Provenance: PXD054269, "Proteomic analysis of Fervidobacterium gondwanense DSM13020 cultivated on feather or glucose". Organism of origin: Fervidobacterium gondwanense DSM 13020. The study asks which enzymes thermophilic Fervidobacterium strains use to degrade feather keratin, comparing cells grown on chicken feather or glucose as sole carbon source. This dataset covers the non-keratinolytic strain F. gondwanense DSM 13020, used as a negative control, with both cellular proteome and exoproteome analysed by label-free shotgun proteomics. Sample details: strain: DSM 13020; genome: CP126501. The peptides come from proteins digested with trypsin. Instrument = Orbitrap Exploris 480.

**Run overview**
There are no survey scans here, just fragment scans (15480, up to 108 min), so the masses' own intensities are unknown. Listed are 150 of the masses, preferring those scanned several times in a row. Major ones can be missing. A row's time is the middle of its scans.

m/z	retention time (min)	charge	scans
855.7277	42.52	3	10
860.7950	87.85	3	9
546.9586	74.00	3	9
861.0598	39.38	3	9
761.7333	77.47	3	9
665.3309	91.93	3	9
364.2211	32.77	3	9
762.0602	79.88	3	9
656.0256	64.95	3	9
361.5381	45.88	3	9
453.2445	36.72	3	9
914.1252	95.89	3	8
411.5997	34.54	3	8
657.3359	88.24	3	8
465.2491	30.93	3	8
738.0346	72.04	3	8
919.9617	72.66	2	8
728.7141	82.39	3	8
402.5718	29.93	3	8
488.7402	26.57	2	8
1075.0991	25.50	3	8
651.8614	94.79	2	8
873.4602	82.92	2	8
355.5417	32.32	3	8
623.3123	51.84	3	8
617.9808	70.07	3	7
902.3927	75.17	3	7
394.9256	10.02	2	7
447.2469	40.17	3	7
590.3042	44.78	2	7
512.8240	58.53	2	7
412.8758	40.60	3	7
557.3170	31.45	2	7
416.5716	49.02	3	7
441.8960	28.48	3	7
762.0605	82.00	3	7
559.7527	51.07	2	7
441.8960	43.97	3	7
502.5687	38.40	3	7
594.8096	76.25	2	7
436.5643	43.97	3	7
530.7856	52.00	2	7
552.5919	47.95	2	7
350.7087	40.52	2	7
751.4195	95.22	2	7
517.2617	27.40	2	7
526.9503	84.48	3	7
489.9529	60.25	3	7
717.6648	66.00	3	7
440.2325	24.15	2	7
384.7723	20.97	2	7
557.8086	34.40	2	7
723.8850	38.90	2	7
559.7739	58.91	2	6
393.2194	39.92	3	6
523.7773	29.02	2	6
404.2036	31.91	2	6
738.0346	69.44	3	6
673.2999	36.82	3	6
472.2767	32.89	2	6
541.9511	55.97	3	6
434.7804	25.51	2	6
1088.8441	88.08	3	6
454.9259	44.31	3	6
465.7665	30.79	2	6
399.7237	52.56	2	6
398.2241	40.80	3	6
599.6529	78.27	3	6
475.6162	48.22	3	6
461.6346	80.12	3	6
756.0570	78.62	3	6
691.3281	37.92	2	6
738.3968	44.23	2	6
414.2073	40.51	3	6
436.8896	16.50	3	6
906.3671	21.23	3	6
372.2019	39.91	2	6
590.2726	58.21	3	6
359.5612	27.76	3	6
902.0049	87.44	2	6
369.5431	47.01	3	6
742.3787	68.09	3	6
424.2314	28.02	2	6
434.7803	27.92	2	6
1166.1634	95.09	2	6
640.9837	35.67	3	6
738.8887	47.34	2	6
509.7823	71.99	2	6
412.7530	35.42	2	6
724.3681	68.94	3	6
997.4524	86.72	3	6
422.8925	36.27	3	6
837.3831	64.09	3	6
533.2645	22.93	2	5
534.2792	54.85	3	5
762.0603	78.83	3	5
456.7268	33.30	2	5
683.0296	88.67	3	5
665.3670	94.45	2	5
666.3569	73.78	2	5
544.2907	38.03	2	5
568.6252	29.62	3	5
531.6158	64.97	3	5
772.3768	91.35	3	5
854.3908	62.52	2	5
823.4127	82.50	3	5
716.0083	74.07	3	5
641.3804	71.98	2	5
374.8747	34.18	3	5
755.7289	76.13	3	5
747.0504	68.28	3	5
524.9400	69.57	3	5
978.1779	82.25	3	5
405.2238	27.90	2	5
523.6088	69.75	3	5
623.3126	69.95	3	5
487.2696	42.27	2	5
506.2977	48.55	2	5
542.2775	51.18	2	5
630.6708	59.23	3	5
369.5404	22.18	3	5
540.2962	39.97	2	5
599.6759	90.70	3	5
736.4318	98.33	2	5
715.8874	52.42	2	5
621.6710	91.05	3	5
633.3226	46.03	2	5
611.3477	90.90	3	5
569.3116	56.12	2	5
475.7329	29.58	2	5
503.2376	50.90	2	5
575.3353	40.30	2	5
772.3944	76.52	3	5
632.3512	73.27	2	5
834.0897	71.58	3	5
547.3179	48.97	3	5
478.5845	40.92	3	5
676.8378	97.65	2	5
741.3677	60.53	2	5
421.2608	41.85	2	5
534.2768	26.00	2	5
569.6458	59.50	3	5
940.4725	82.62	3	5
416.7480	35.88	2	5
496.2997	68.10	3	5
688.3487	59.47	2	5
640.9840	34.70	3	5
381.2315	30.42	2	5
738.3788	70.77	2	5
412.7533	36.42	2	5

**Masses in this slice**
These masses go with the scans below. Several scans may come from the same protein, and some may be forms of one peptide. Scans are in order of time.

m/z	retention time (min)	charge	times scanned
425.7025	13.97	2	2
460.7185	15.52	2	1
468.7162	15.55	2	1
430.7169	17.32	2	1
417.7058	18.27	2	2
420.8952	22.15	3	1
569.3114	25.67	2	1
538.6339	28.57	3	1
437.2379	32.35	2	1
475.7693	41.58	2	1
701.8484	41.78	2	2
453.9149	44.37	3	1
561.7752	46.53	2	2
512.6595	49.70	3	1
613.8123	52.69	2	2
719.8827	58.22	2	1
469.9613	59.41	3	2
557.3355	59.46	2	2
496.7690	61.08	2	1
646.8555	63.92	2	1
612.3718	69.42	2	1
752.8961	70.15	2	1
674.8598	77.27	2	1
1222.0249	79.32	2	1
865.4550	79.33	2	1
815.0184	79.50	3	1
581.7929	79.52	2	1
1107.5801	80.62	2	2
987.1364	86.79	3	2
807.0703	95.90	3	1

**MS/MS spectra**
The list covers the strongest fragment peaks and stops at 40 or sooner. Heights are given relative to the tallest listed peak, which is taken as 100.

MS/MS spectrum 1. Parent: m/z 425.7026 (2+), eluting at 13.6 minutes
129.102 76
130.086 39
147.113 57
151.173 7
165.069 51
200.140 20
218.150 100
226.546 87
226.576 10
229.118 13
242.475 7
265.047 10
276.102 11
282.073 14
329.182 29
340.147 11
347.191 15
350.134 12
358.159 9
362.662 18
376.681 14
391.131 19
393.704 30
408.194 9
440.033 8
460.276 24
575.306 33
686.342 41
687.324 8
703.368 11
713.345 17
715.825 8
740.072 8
Peptide call: M(+15.99)QDEIAK - very likely, 95% / M(+15.99)QDIEAK - long shot, 5%
Fragment annotation (first sequence): 129.102 [y1-H2O+], 130.086 [y1-NH3+], 147.113 [y1+], 200.140 [y2-H2O+], 218.150 [y2+], 276.102 [b2+], 358.159 [int(DEI)], 391.131 [b3+], 393.704 [p-CH4SO++], 460.276 [y4+], 575.306 [y5+], 686.342 [y6-NH3+], 703.368 [y6+]

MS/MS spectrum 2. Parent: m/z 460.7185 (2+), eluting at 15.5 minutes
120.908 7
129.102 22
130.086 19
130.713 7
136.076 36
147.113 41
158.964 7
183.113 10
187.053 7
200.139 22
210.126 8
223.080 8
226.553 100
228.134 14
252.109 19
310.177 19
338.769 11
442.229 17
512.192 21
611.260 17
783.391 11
Peptide call: HNMEVYK - near certain, 98%
Fragment annotation: 129.102 [y1-H2O+], 130.086 [y1-NH3+], 136.076 [imm. Y], 147.113 [y1+], 252.109 [b2+], 310.177 [y2+], 512.192 [b4+], 611.260 [b5+]

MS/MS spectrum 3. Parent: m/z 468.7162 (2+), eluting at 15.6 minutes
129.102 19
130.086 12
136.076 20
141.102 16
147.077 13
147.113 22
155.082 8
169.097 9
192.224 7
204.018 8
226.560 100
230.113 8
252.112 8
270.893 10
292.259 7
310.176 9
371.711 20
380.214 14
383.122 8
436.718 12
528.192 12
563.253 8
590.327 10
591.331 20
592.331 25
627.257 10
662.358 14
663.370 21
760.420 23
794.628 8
Against scan 2, the neutral mass is about 16.00 Da heavier. The peaks in common include that scan's b2+, y1+ and y2+. Shifted by that mass: that scan's b4+ to 528.192, b5+ to 627.257.
Peptide call: HNM(+15.99)EVYK - near certain, 98%
Fragment annotation: 129.102 [y1-H2O+], 130.086 [y1-NH3+], 136.076 [imm. Y], 147.113 [y1+], 252.112 [b2+], 310.176 [y2+], 436.718 [p-CH4SO++], 528.192 [b4+], 627.257 [b5+]

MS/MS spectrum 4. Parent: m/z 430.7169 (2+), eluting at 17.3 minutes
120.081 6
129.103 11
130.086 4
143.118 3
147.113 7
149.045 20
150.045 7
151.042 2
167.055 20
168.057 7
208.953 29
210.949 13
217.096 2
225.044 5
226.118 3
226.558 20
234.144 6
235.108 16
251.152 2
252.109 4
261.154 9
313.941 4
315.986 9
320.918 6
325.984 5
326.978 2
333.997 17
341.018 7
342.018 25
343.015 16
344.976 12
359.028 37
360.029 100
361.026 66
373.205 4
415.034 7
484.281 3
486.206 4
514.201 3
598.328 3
Peptide call: DFNHISK - very likely, 90%
Fragment annotation: 120.081 [imm. F], 129.103 [y1-H2O+], 130.086 [y1-NH3+], 147.113 [y1+], 234.144 [y2+], 235.108 [a2+], 373.205 [y6++], 484.281 [y4+], 486.206 [a4+], 514.201 [b4+], 598.328 [y5+]

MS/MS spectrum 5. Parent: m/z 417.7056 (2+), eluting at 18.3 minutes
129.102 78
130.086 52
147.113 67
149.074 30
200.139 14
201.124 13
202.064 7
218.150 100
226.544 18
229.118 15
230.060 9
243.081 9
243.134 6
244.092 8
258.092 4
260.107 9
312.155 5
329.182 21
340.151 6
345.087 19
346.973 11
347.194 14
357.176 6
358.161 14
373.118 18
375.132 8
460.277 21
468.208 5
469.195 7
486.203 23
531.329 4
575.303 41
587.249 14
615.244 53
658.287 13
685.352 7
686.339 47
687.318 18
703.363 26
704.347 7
Relative to scan 1, this peptide measures about 15.99 Da lighter. Shared peaks include scan 1's y1+, y2+, y4+, y5+ and y6+. Shifted by that mass: scan 1's b2+ to 260.107, b3+ to 375.132.
Peptide call: MQDEIAK - very likely, 95%
Fragment annotation: 129.102 [y1-H2O+], 130.086 [y1-NH3+], 147.113 [y1+], 200.139 [y2-H2O+], 201.124 [y2-NH3+], 218.150 [y2+], 243.081 [b2-NH3+], 243.134 [int(EI)], 244.092 [int(QD)], 260.107 [b2+], 340.151 [int(DEI-H2O)], 358.161 [int(DEI)], 375.132 [b3+], 460.277 [y4+], 575.303 [y5+], 685.352 [y6-H2O+], 686.339 [y6-NH3+], 703.363 [y6+]

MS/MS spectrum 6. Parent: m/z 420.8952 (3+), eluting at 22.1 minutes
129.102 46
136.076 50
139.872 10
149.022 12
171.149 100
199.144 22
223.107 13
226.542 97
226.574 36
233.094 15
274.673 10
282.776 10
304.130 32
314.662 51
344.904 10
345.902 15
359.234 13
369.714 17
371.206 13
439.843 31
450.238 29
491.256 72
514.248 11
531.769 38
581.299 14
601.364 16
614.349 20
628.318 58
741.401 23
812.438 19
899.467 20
Peptide call: VVYSALHGTGTR - near certain, 99%
Fragment annotation: 136.076 [imm. Y], 171.149 [a2+], 199.144 [b2+], 314.662 [y6++], 371.206 [y7++], 450.238 [y9++], 491.256 [y5+], 531.769 [y10++], 581.299 [y11++], 628.318 [y6+], 741.401 [y7+], 812.438 [y8+], 899.467 [y9+]

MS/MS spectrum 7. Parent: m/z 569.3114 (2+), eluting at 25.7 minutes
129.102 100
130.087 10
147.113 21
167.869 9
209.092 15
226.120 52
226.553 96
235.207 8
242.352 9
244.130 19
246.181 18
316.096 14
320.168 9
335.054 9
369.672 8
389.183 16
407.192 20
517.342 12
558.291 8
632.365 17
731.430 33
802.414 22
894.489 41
Peptide call: DKYVDATVVK - near certain, 99%
Fragment annotation: 129.102 [y1-H2O+], 130.087 [y1-NH3+], 147.113 [y1+], 226.120 [b2-H2O+], 244.130 [b2+], 246.181 [y2+], 389.183 [b3-H2O+], 407.192 [b3+], 632.365 [y6+], 731.430 [y7+], 894.489 [y8+]

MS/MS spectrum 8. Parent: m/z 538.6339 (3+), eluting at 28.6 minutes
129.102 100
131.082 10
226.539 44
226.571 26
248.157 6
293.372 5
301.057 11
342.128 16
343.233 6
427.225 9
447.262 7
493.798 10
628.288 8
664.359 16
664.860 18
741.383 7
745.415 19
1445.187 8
Peptide call: SAKPEDIKNALAQTK - very likely, 90%
Fragment annotation: 129.102 [y1-H2O+], 131.082 [a2+], 248.157 [y2+], 342.128 [int(PED)], 447.262 [y4+], 493.798 [y9++], 628.288 [b6+], 664.359 [y12++], 664.860 [y12++ 13C], 741.383 [b7+], 745.415 [y7+]

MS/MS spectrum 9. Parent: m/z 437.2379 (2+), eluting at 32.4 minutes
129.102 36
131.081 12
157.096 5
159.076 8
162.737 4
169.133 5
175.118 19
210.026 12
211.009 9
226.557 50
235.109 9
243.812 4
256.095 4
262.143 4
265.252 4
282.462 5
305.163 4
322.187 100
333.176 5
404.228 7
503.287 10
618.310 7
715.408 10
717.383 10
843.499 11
Peptide call: GVVDGLADK - very likely, 90%
Fragment annotation: 129.102 [a2+], 157.096 [b2+], 262.143 [y2+], 333.176 [y3+], 503.287 [y5+], 618.310 [y6+], 717.383 [y7+]

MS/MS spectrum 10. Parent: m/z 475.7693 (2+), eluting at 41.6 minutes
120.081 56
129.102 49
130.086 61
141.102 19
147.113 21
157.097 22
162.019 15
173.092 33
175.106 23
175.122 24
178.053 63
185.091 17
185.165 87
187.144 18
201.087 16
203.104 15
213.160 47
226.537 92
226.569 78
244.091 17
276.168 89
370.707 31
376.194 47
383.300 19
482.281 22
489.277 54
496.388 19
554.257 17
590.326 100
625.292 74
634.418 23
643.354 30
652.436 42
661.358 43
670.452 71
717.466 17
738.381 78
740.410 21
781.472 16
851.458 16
Peptide call: VLIAYDTR - near certain, 99%
Fragment annotation: 175.122 [y1+], 185.165 [a2+], 213.160 [b2+], 276.168 [y2+], 554.257 [y4+], 625.292 [y5+], 738.381 [y6+], 851.458 [y7+]

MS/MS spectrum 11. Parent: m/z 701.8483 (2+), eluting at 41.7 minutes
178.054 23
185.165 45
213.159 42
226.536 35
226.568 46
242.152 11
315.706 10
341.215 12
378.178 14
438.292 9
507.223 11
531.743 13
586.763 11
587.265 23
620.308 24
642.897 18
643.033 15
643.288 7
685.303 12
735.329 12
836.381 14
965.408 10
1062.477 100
Peptide call: VLQPETDLEC(+57.02)AK - near certain, 99%
Fragment annotation: 185.165 [a2+], 213.159 [b2+], 341.215 [b3+], 378.178 [y3+], 507.223 [y4+], 531.743 [y9++], 586.763 [y10-H2O++], 587.265 [y10-NH3++], 620.308 [y5+], 685.303 [int(PETDLE)], 735.329 [y6+], 836.381 [y7+], 965.408 [y8+], 1062.477 [y9+]

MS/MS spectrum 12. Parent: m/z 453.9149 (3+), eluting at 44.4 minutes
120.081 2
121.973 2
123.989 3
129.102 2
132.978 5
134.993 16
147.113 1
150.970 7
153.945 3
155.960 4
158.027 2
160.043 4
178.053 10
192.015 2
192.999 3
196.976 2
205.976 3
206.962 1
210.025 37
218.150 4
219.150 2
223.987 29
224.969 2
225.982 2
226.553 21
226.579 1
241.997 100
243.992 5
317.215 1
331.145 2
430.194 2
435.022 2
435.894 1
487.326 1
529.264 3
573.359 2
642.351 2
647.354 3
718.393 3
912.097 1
Peptide call: DKDAVLAC(+57.02)GLVAK - very likely, 90%
Fragment annotation: 129.102 [y1-H2O+], 147.113 [y1+], 218.150 [y2+], 317.215 [y3+], 430.194 [b4+], 487.326 [y5+], 529.264 [b5+], 642.351 [b6+], 647.354 [y6+], 718.393 [y7+]

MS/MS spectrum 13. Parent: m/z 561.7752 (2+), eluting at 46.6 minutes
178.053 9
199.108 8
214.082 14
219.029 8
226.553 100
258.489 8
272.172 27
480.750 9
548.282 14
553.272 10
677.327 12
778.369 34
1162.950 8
Peptide call: GSSLTEFEPR - very likely, 90%
Fragment annotation: 214.082 [b3-H2O+], 272.172 [y2+], 480.750 [y8-H2O++], 548.282 [y4+], 553.272 [p-NH3++], 677.327 [y5+], 778.369 [y6+]

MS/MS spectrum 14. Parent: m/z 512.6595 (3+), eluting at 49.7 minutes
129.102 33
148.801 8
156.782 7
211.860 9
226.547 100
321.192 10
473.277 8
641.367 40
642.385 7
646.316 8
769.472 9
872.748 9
Peptide call: KLLEIGIKPAGLGAR - toss-up, 60%
Fragment annotation: 321.192 [y7++], 473.277 [y5+], 641.367 [y7+], 769.472 [y8+]

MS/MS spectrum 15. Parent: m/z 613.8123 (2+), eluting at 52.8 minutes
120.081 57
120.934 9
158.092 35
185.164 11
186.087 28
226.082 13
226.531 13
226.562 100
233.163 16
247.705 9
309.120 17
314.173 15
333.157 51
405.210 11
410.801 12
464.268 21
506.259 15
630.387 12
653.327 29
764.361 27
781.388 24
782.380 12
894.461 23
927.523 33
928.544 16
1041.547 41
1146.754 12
Peptide call: NAFIQFTGNSK - near certain, 99%
Fragment annotation: 120.081 [imm. F], 158.092 [a2+], 186.087 [b2+], 333.157 [b3+], 405.210 [y4+], 506.259 [y5+], 653.327 [y6+], 764.361 [y7-NH3+], 781.388 [y7+], 894.461 [y8+], 1041.547 [y9+]

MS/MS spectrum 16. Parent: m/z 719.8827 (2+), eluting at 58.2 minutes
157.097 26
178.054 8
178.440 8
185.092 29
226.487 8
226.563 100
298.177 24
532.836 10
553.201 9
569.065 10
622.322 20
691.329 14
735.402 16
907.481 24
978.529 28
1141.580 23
Peptide call: SPLYATAIGTGPYK - very likely, 90%
Fragment annotation: 157.097 [a2+], 185.092 [b2+], 298.177 [b3+], 622.322 [y6+], 735.402 [y7+], 907.481 [y9+], 978.529 [y10+], 1141.580 [y11+]

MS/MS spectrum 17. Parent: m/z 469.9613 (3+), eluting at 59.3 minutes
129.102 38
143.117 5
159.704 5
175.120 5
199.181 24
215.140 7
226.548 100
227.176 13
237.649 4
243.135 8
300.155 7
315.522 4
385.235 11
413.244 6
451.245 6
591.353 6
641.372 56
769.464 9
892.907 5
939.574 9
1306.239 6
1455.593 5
Peptide call: LLEIGIKPAGLGAR - very likely, 90%
Fragment annotation: 175.120 [y1+], 199.181 [a2+], 227.176 [b2+], 300.155 [int(EIG)], 385.235 [y8++], 591.353 [y12++], 641.372 [y7+], 769.464 [y8+], 939.574 [y10+]

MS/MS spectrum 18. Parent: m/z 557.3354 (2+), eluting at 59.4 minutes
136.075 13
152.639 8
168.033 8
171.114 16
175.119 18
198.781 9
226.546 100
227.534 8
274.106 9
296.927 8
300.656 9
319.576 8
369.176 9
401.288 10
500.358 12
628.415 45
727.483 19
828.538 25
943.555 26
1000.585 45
Peptide call: LGDTVQVLIR - near certain, 99%
Fragment annotation: 171.114 [b2+], 175.119 [y1+], 274.106 [int(GDT)], 369.176 [b4-H2O+], 401.288 [y3+], 500.358 [y4+], 628.415 [y5+], 727.483 [y6+], 828.538 [y7+], 943.555 [y8+], 1000.585 [y9+]

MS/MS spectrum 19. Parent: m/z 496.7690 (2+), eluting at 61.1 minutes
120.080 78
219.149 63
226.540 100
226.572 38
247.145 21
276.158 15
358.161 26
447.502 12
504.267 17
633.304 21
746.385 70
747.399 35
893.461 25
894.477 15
Peptide call: VFLEDLEK - near certain, 99%
Fragment annotation: 120.080 [imm. F], 219.149 [a2+], 247.145 [b2+], 276.158 [y2+], 358.161 [int(LED)], 504.267 [y4+], 633.304 [y5+], 746.385 [y6+], 893.461 [y7+]

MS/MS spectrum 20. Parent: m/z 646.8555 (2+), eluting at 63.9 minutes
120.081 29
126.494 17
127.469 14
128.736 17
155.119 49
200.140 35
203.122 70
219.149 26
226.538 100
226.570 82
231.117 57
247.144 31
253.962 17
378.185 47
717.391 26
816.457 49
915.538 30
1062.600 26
Peptide call: VMFVVNAANISK - very likely, 90%
Fragment annotation: 120.081 [imm. F], 203.122 [a2+], 219.149 [int(FV-CO)], 231.117 [b2+], 247.144 [int(FV)], 378.185 [b3+], 717.391 [y7+], 816.457 [y8+], 915.538 [y9+], 1062.600 [y10+]

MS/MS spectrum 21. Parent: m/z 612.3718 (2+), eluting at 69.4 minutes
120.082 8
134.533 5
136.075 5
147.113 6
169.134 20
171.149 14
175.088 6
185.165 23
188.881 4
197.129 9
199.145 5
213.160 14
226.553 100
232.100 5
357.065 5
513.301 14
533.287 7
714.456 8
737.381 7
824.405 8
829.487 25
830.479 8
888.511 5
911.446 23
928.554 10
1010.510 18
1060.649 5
Peptide call: VVPVDLNAIGVK - very likely, 90%
Fragment annotation: 147.113 [y1+], 171.149 [a2+], 199.145 [b2+], 513.301 [y10++], 714.456 [y7+], 829.487 [y8+], 928.554 [y9+]
Likely interfering peptide: LVVSSGFGGMLR, charge 2, m/z 611.83; its peaks: 213.160 [b2+], 533.287 [y5+], 737.381 [y7+], 911.446 [y9+], 1010.510 [y10+]

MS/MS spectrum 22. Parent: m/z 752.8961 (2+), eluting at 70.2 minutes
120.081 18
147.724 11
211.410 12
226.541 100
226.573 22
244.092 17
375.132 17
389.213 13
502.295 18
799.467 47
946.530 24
Peptide call: LANEMFPTVLNQK - very likely, 90%
Fragment annotation: 120.081 [imm. F], 375.132 [int(NEM)], 389.213 [y3+], 502.295 [y4+], 799.467 [y7+], 946.530 [y8+]

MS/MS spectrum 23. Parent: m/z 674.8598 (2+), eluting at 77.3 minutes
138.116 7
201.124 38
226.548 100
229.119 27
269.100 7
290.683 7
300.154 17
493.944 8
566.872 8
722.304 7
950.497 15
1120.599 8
Peptide call: DIAVDVTNFVQK - very likely, 90%
Fragment annotation: 201.124 [a2+], 229.119 [b2+], 300.154 [b3+], 950.497 [y8+], 1120.599 [y10+]

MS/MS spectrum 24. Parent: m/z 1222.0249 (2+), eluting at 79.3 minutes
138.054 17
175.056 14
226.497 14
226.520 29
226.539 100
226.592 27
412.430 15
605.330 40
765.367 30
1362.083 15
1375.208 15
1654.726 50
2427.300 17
Peptide call: VDEATC(+57.02)IGC(+57.02)GVC(+57.02)ENLC(+57.02)PDVFK - toss-up, 60%
Fragment annotation: 605.330 [y5+], 765.367 [y6+], 1654.726 [y14+]

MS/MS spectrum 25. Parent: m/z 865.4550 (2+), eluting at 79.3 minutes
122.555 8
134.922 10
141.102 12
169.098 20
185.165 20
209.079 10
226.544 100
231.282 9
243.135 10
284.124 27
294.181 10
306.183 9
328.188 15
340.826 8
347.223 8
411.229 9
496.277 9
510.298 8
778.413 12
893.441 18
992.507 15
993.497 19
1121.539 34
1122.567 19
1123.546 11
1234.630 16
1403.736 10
Peptide call: VIDPAIEVDGDNVVFK - very likely, 90%
Fragment annotation: 185.165 [a2+], 284.124 [int(DPA)], 294.181 [y2+], 328.188 [b3+], 496.277 [b5+], 778.413 [y7+], 893.441 [y8+], 992.507 [y9+], 1121.539 [y10+], 1234.630 [y11+]

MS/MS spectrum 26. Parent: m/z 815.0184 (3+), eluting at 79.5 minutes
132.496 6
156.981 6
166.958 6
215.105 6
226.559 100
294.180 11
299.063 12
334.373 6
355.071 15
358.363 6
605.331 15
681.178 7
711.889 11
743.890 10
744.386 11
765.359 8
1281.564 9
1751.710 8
Peptide call: VDEATC(+57.02)IGC(+57.02)GVC(+57.02)ENLC(+57.02)PDVFK - very likely, 90%
Fragment annotation: 215.105 [b2+], 294.180 [y2+], 605.331 [y5+], 765.359 [y6+], 1281.564 [y10+]

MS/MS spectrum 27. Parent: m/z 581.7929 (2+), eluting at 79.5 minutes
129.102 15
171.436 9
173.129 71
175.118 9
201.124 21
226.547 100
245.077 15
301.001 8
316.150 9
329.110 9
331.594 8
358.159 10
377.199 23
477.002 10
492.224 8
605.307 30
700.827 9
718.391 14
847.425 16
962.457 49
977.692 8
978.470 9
Peptide call: SLDELIDMAR - near certain, 99%
Fragment annotation: 173.129 [a2+], 175.118 [y1+], 201.124 [b2+], 245.077 [int(DE)], 316.150 [b3+], 358.159 [int(LDE)], 377.199 [y3+], 492.224 [y4+], 605.307 [y5+], 718.391 [y6+], 847.425 [y7+], 962.457 [y8+]

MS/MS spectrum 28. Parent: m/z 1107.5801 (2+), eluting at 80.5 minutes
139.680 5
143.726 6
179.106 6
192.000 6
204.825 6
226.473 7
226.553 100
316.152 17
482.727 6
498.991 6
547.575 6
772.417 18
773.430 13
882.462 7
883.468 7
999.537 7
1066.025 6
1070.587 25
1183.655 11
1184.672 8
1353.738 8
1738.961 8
Peptide call: LSDISDETGLIAVQGPLTQEK - very likely, 90%
Fragment annotation: 316.152 [b3+], 772.417 [y7+], 882.462 [y8-H2O+], 883.468 [y8-NH3+], 999.537 [y9+], 1070.587 [y10+], 1183.655 [y11+]

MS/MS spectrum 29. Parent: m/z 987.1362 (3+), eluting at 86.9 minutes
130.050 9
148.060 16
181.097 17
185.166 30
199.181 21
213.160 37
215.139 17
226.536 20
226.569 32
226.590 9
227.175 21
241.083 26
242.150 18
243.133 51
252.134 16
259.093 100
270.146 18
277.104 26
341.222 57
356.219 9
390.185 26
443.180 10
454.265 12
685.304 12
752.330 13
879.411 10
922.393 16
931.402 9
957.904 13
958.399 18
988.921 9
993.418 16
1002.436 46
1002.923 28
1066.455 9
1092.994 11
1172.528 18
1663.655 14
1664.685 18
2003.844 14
Peptide call: VLQPETDLEC(+57.02)AKDAADSC(+57.02)PTAAIIIEE - very likely, 90%
Fragment annotation: 130.050 [y1-H2O+], 148.060 [y1+], 185.166 [a2+], 199.181 [int(II-CO)], 213.160 [b2+], 215.139 [int(LE-CO)], 227.175 [int(II)], 242.150 [int(LQ)], 243.133 [int(LE)], 252.134 [int(PTA-H2O)], 259.093 [y2-H2O+], 270.146 [int(PTA)], 277.104 [y2+], 341.222 [b3+], 356.219 [int(IIE)], 390.185 [y3+], 443.180 [int(PETD)], 454.265 [int(PTAAI)], 685.304 [int(PETDLE)], 879.411 [y17-NH3++], 993.418 [b18-H2O++], 1002.436 [b18++], 1092.994 [b20-NH3++], 1172.528 [b22++], 2003.844 [b18+]

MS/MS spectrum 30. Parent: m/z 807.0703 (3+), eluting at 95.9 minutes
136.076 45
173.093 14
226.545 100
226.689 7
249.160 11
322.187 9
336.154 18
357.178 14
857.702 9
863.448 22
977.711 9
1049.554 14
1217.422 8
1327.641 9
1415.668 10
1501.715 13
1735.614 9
Peptide call: TAYILQDISSDYSVGLAHYFR - very likely, 90%
Fragment annotation: 136.076 [imm. Y], 173.093 [b2+], 322.187 [y2+], 336.154 [b3+], 357.178 [int(LQD)], 863.448 [y7+], 1049.554 [y9+], 1327.641 [y11+], 1501.715 [y13+]

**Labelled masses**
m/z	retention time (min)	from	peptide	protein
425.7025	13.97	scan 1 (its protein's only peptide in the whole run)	M(+15.99)QDEIAK	Periplasmic chaperone for outer membrane proteins Skp (A0A1M7SDX5) (rests on one peptide)
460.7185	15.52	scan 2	HNMEVYK	gcvT
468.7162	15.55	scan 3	HNM(+15.99)EVYK	gcvT
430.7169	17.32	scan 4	DFNHISK	gcvT
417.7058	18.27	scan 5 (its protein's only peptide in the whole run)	MQDEIAK	Periplasmic chaperone for outer membrane proteins Skp (A0A1M7SDX5) (rests on one peptide)
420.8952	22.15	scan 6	VVYSALHGTGTR	Phosphomannomutase (A0A1M7TAH9)
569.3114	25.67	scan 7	DKYVDATVVK	gcvT
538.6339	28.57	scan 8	SAKPEDIKNALAQTK	Amino acid/amide ABC transporter substrate-binding protein, HAAT family (TC 3.A.1.4.-) (A0A1M7RWZ1)
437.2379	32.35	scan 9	GVVDGLADK	Beta-lysine 5,6-aminomutase alpha subunit (A0A1M7SYK7)
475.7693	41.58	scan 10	VLIAYDTR	Phosphomannomutase (A0A1M7TAH9)
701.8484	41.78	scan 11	VLQPETDLEC(+57.02)AK	Ferredoxin (A0A1M7RVD2)
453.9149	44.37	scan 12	DKDAVLAC(+57.02)GLVAK	Phosphomannomutase (A0A1M7TAH9)
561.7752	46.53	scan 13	GSSLTEFEPR	Peptide/nickel transport system substrate-binding protein (A0A1M7RX60)
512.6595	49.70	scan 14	KLLEIGIKPAGLGAR (uncertain)	gcvT, if the peptide is right
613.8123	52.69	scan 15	NAFIQFTGNSK	Amino acid/amide ABC transporter substrate-binding protein, HAAT family (TC 3.A.1.4.-) (A0A1M7RWZ1)
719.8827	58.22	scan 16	SPLYATAIGTGPYK	Peptide/nickel transport system substrate-binding protein (A0A1M7RX60)
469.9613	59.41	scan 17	LLEIGIKPAGLGAR	gcvT
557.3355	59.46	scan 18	LGDTVQVLIR	gcvT
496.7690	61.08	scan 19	VFLEDLEK	Multiple sugar transport system substrate-binding protein (A0A1M7SPV2)
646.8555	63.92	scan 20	VMFVVNAANISK	gcvT
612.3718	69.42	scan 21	VVPVDLNAIGVK	Multiple sugar transport system substrate-binding protein (A0A1M7SPV2)
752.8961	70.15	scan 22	LANEMFPTVLNQK	Amino acid/amide ABC transporter substrate-binding protein, HAAT family (TC 3.A.1.4.-) (A0A1M7RWZ1)
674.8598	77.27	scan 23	DIAVDVTNFVQK	Beta-lysine 5,6-aminomutase alpha subunit (A0A1M7SYK7)
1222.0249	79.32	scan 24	VDEATC(+57.02)IGC(+57.02)GVC(+57.02)ENLC(+57.02)PDVFK (uncertain)	Ferredoxin (A0A1M7RVD2), if the peptide is right
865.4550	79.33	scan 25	VIDPAIEVDGDNVVFK	Peptide/nickel transport system substrate-binding protein (A0A1M7RX60)
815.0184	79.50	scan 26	VDEATC(+57.02)IGC(+57.02)GVC(+57.02)ENLC(+57.02)PDVFK	Ferredoxin (A0A1M7RVD2)
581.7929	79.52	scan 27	SLDELIDMAR	Peptide/nickel transport system substrate-binding protein (A0A1M7RX60)
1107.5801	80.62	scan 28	LSDISDETGLIAVQGPLTQEK	gcvT
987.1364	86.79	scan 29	VLQPETDLEC(+57.02)AKDAADSC(+57.02)PTAAIIIEE	Ferredoxin (A0A1M7RVD2)
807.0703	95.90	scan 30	TAYILQDISSDYSVGLAHYFR	Amino acid/amide ABC transporter substrate-binding protein, HAAT family (TC 3.A.1.4.-) (A0A1M7RWZ1)

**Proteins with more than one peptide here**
- Scans 2, 3, 4, 7, 17, 18, 20 and 28: 7 peptides of Aminomethyltransferase (gcvT, A0A1M7SI14). These scans cover residues 176-194, 203-223, 279-292, 361-367 and 399-418 of its 430 residues. Scan 14 may belong here too.
- Scans 6, 10 and 12: 3 peptides of Phosphomannomutase (SAMN02745226_01774, A0A1M7TAH9). These scans cover residues 42-49, 173-184 and 346-358 of its 482 residues.
- Scans 8, 15, 22 and 30: 4 peptides of Amino acid/amide ABC transporter substrate-binding protein, HAAT family (TC 3.A.1.4.-) (SAMN02745226_00285, A0A1M7RWZ1). These scans cover residues 45-57, 154-185 and 317-331 of its 370 residues.
- Scans 9 and 23: 2 peptides of Beta-lysine 5,6-aminomutase alpha subunit (SAMN02745226_01364, A0A1M7SYK7). These scans cover residues 21-32 and 118-126 of its 518 residues.
- Scans 11, 26 and 29: 3 peptides of Ferredoxin (SAMN02745226_00226, A0A1M7RVD2). These scans cover residues 5-25 and 34-60 of its 60 residues. Scan 24 may belong here too.
- Scans 13, 16, 25 and 27: 4 peptides of Peptide/nickel transport system substrate-binding protein (SAMN02745226_00292, A0A1M7RX60). These scans cover residues 63-72, 179-194, 245-258 and 544-553 of its 615 residues.
- Scans 19 and 21: 2 peptides of Multiple sugar transport system substrate-binding protein (SAMN02745226_01119, A0A1M7SPV2). These scans cover residues 97-108 and 366-373 of its 421 residues.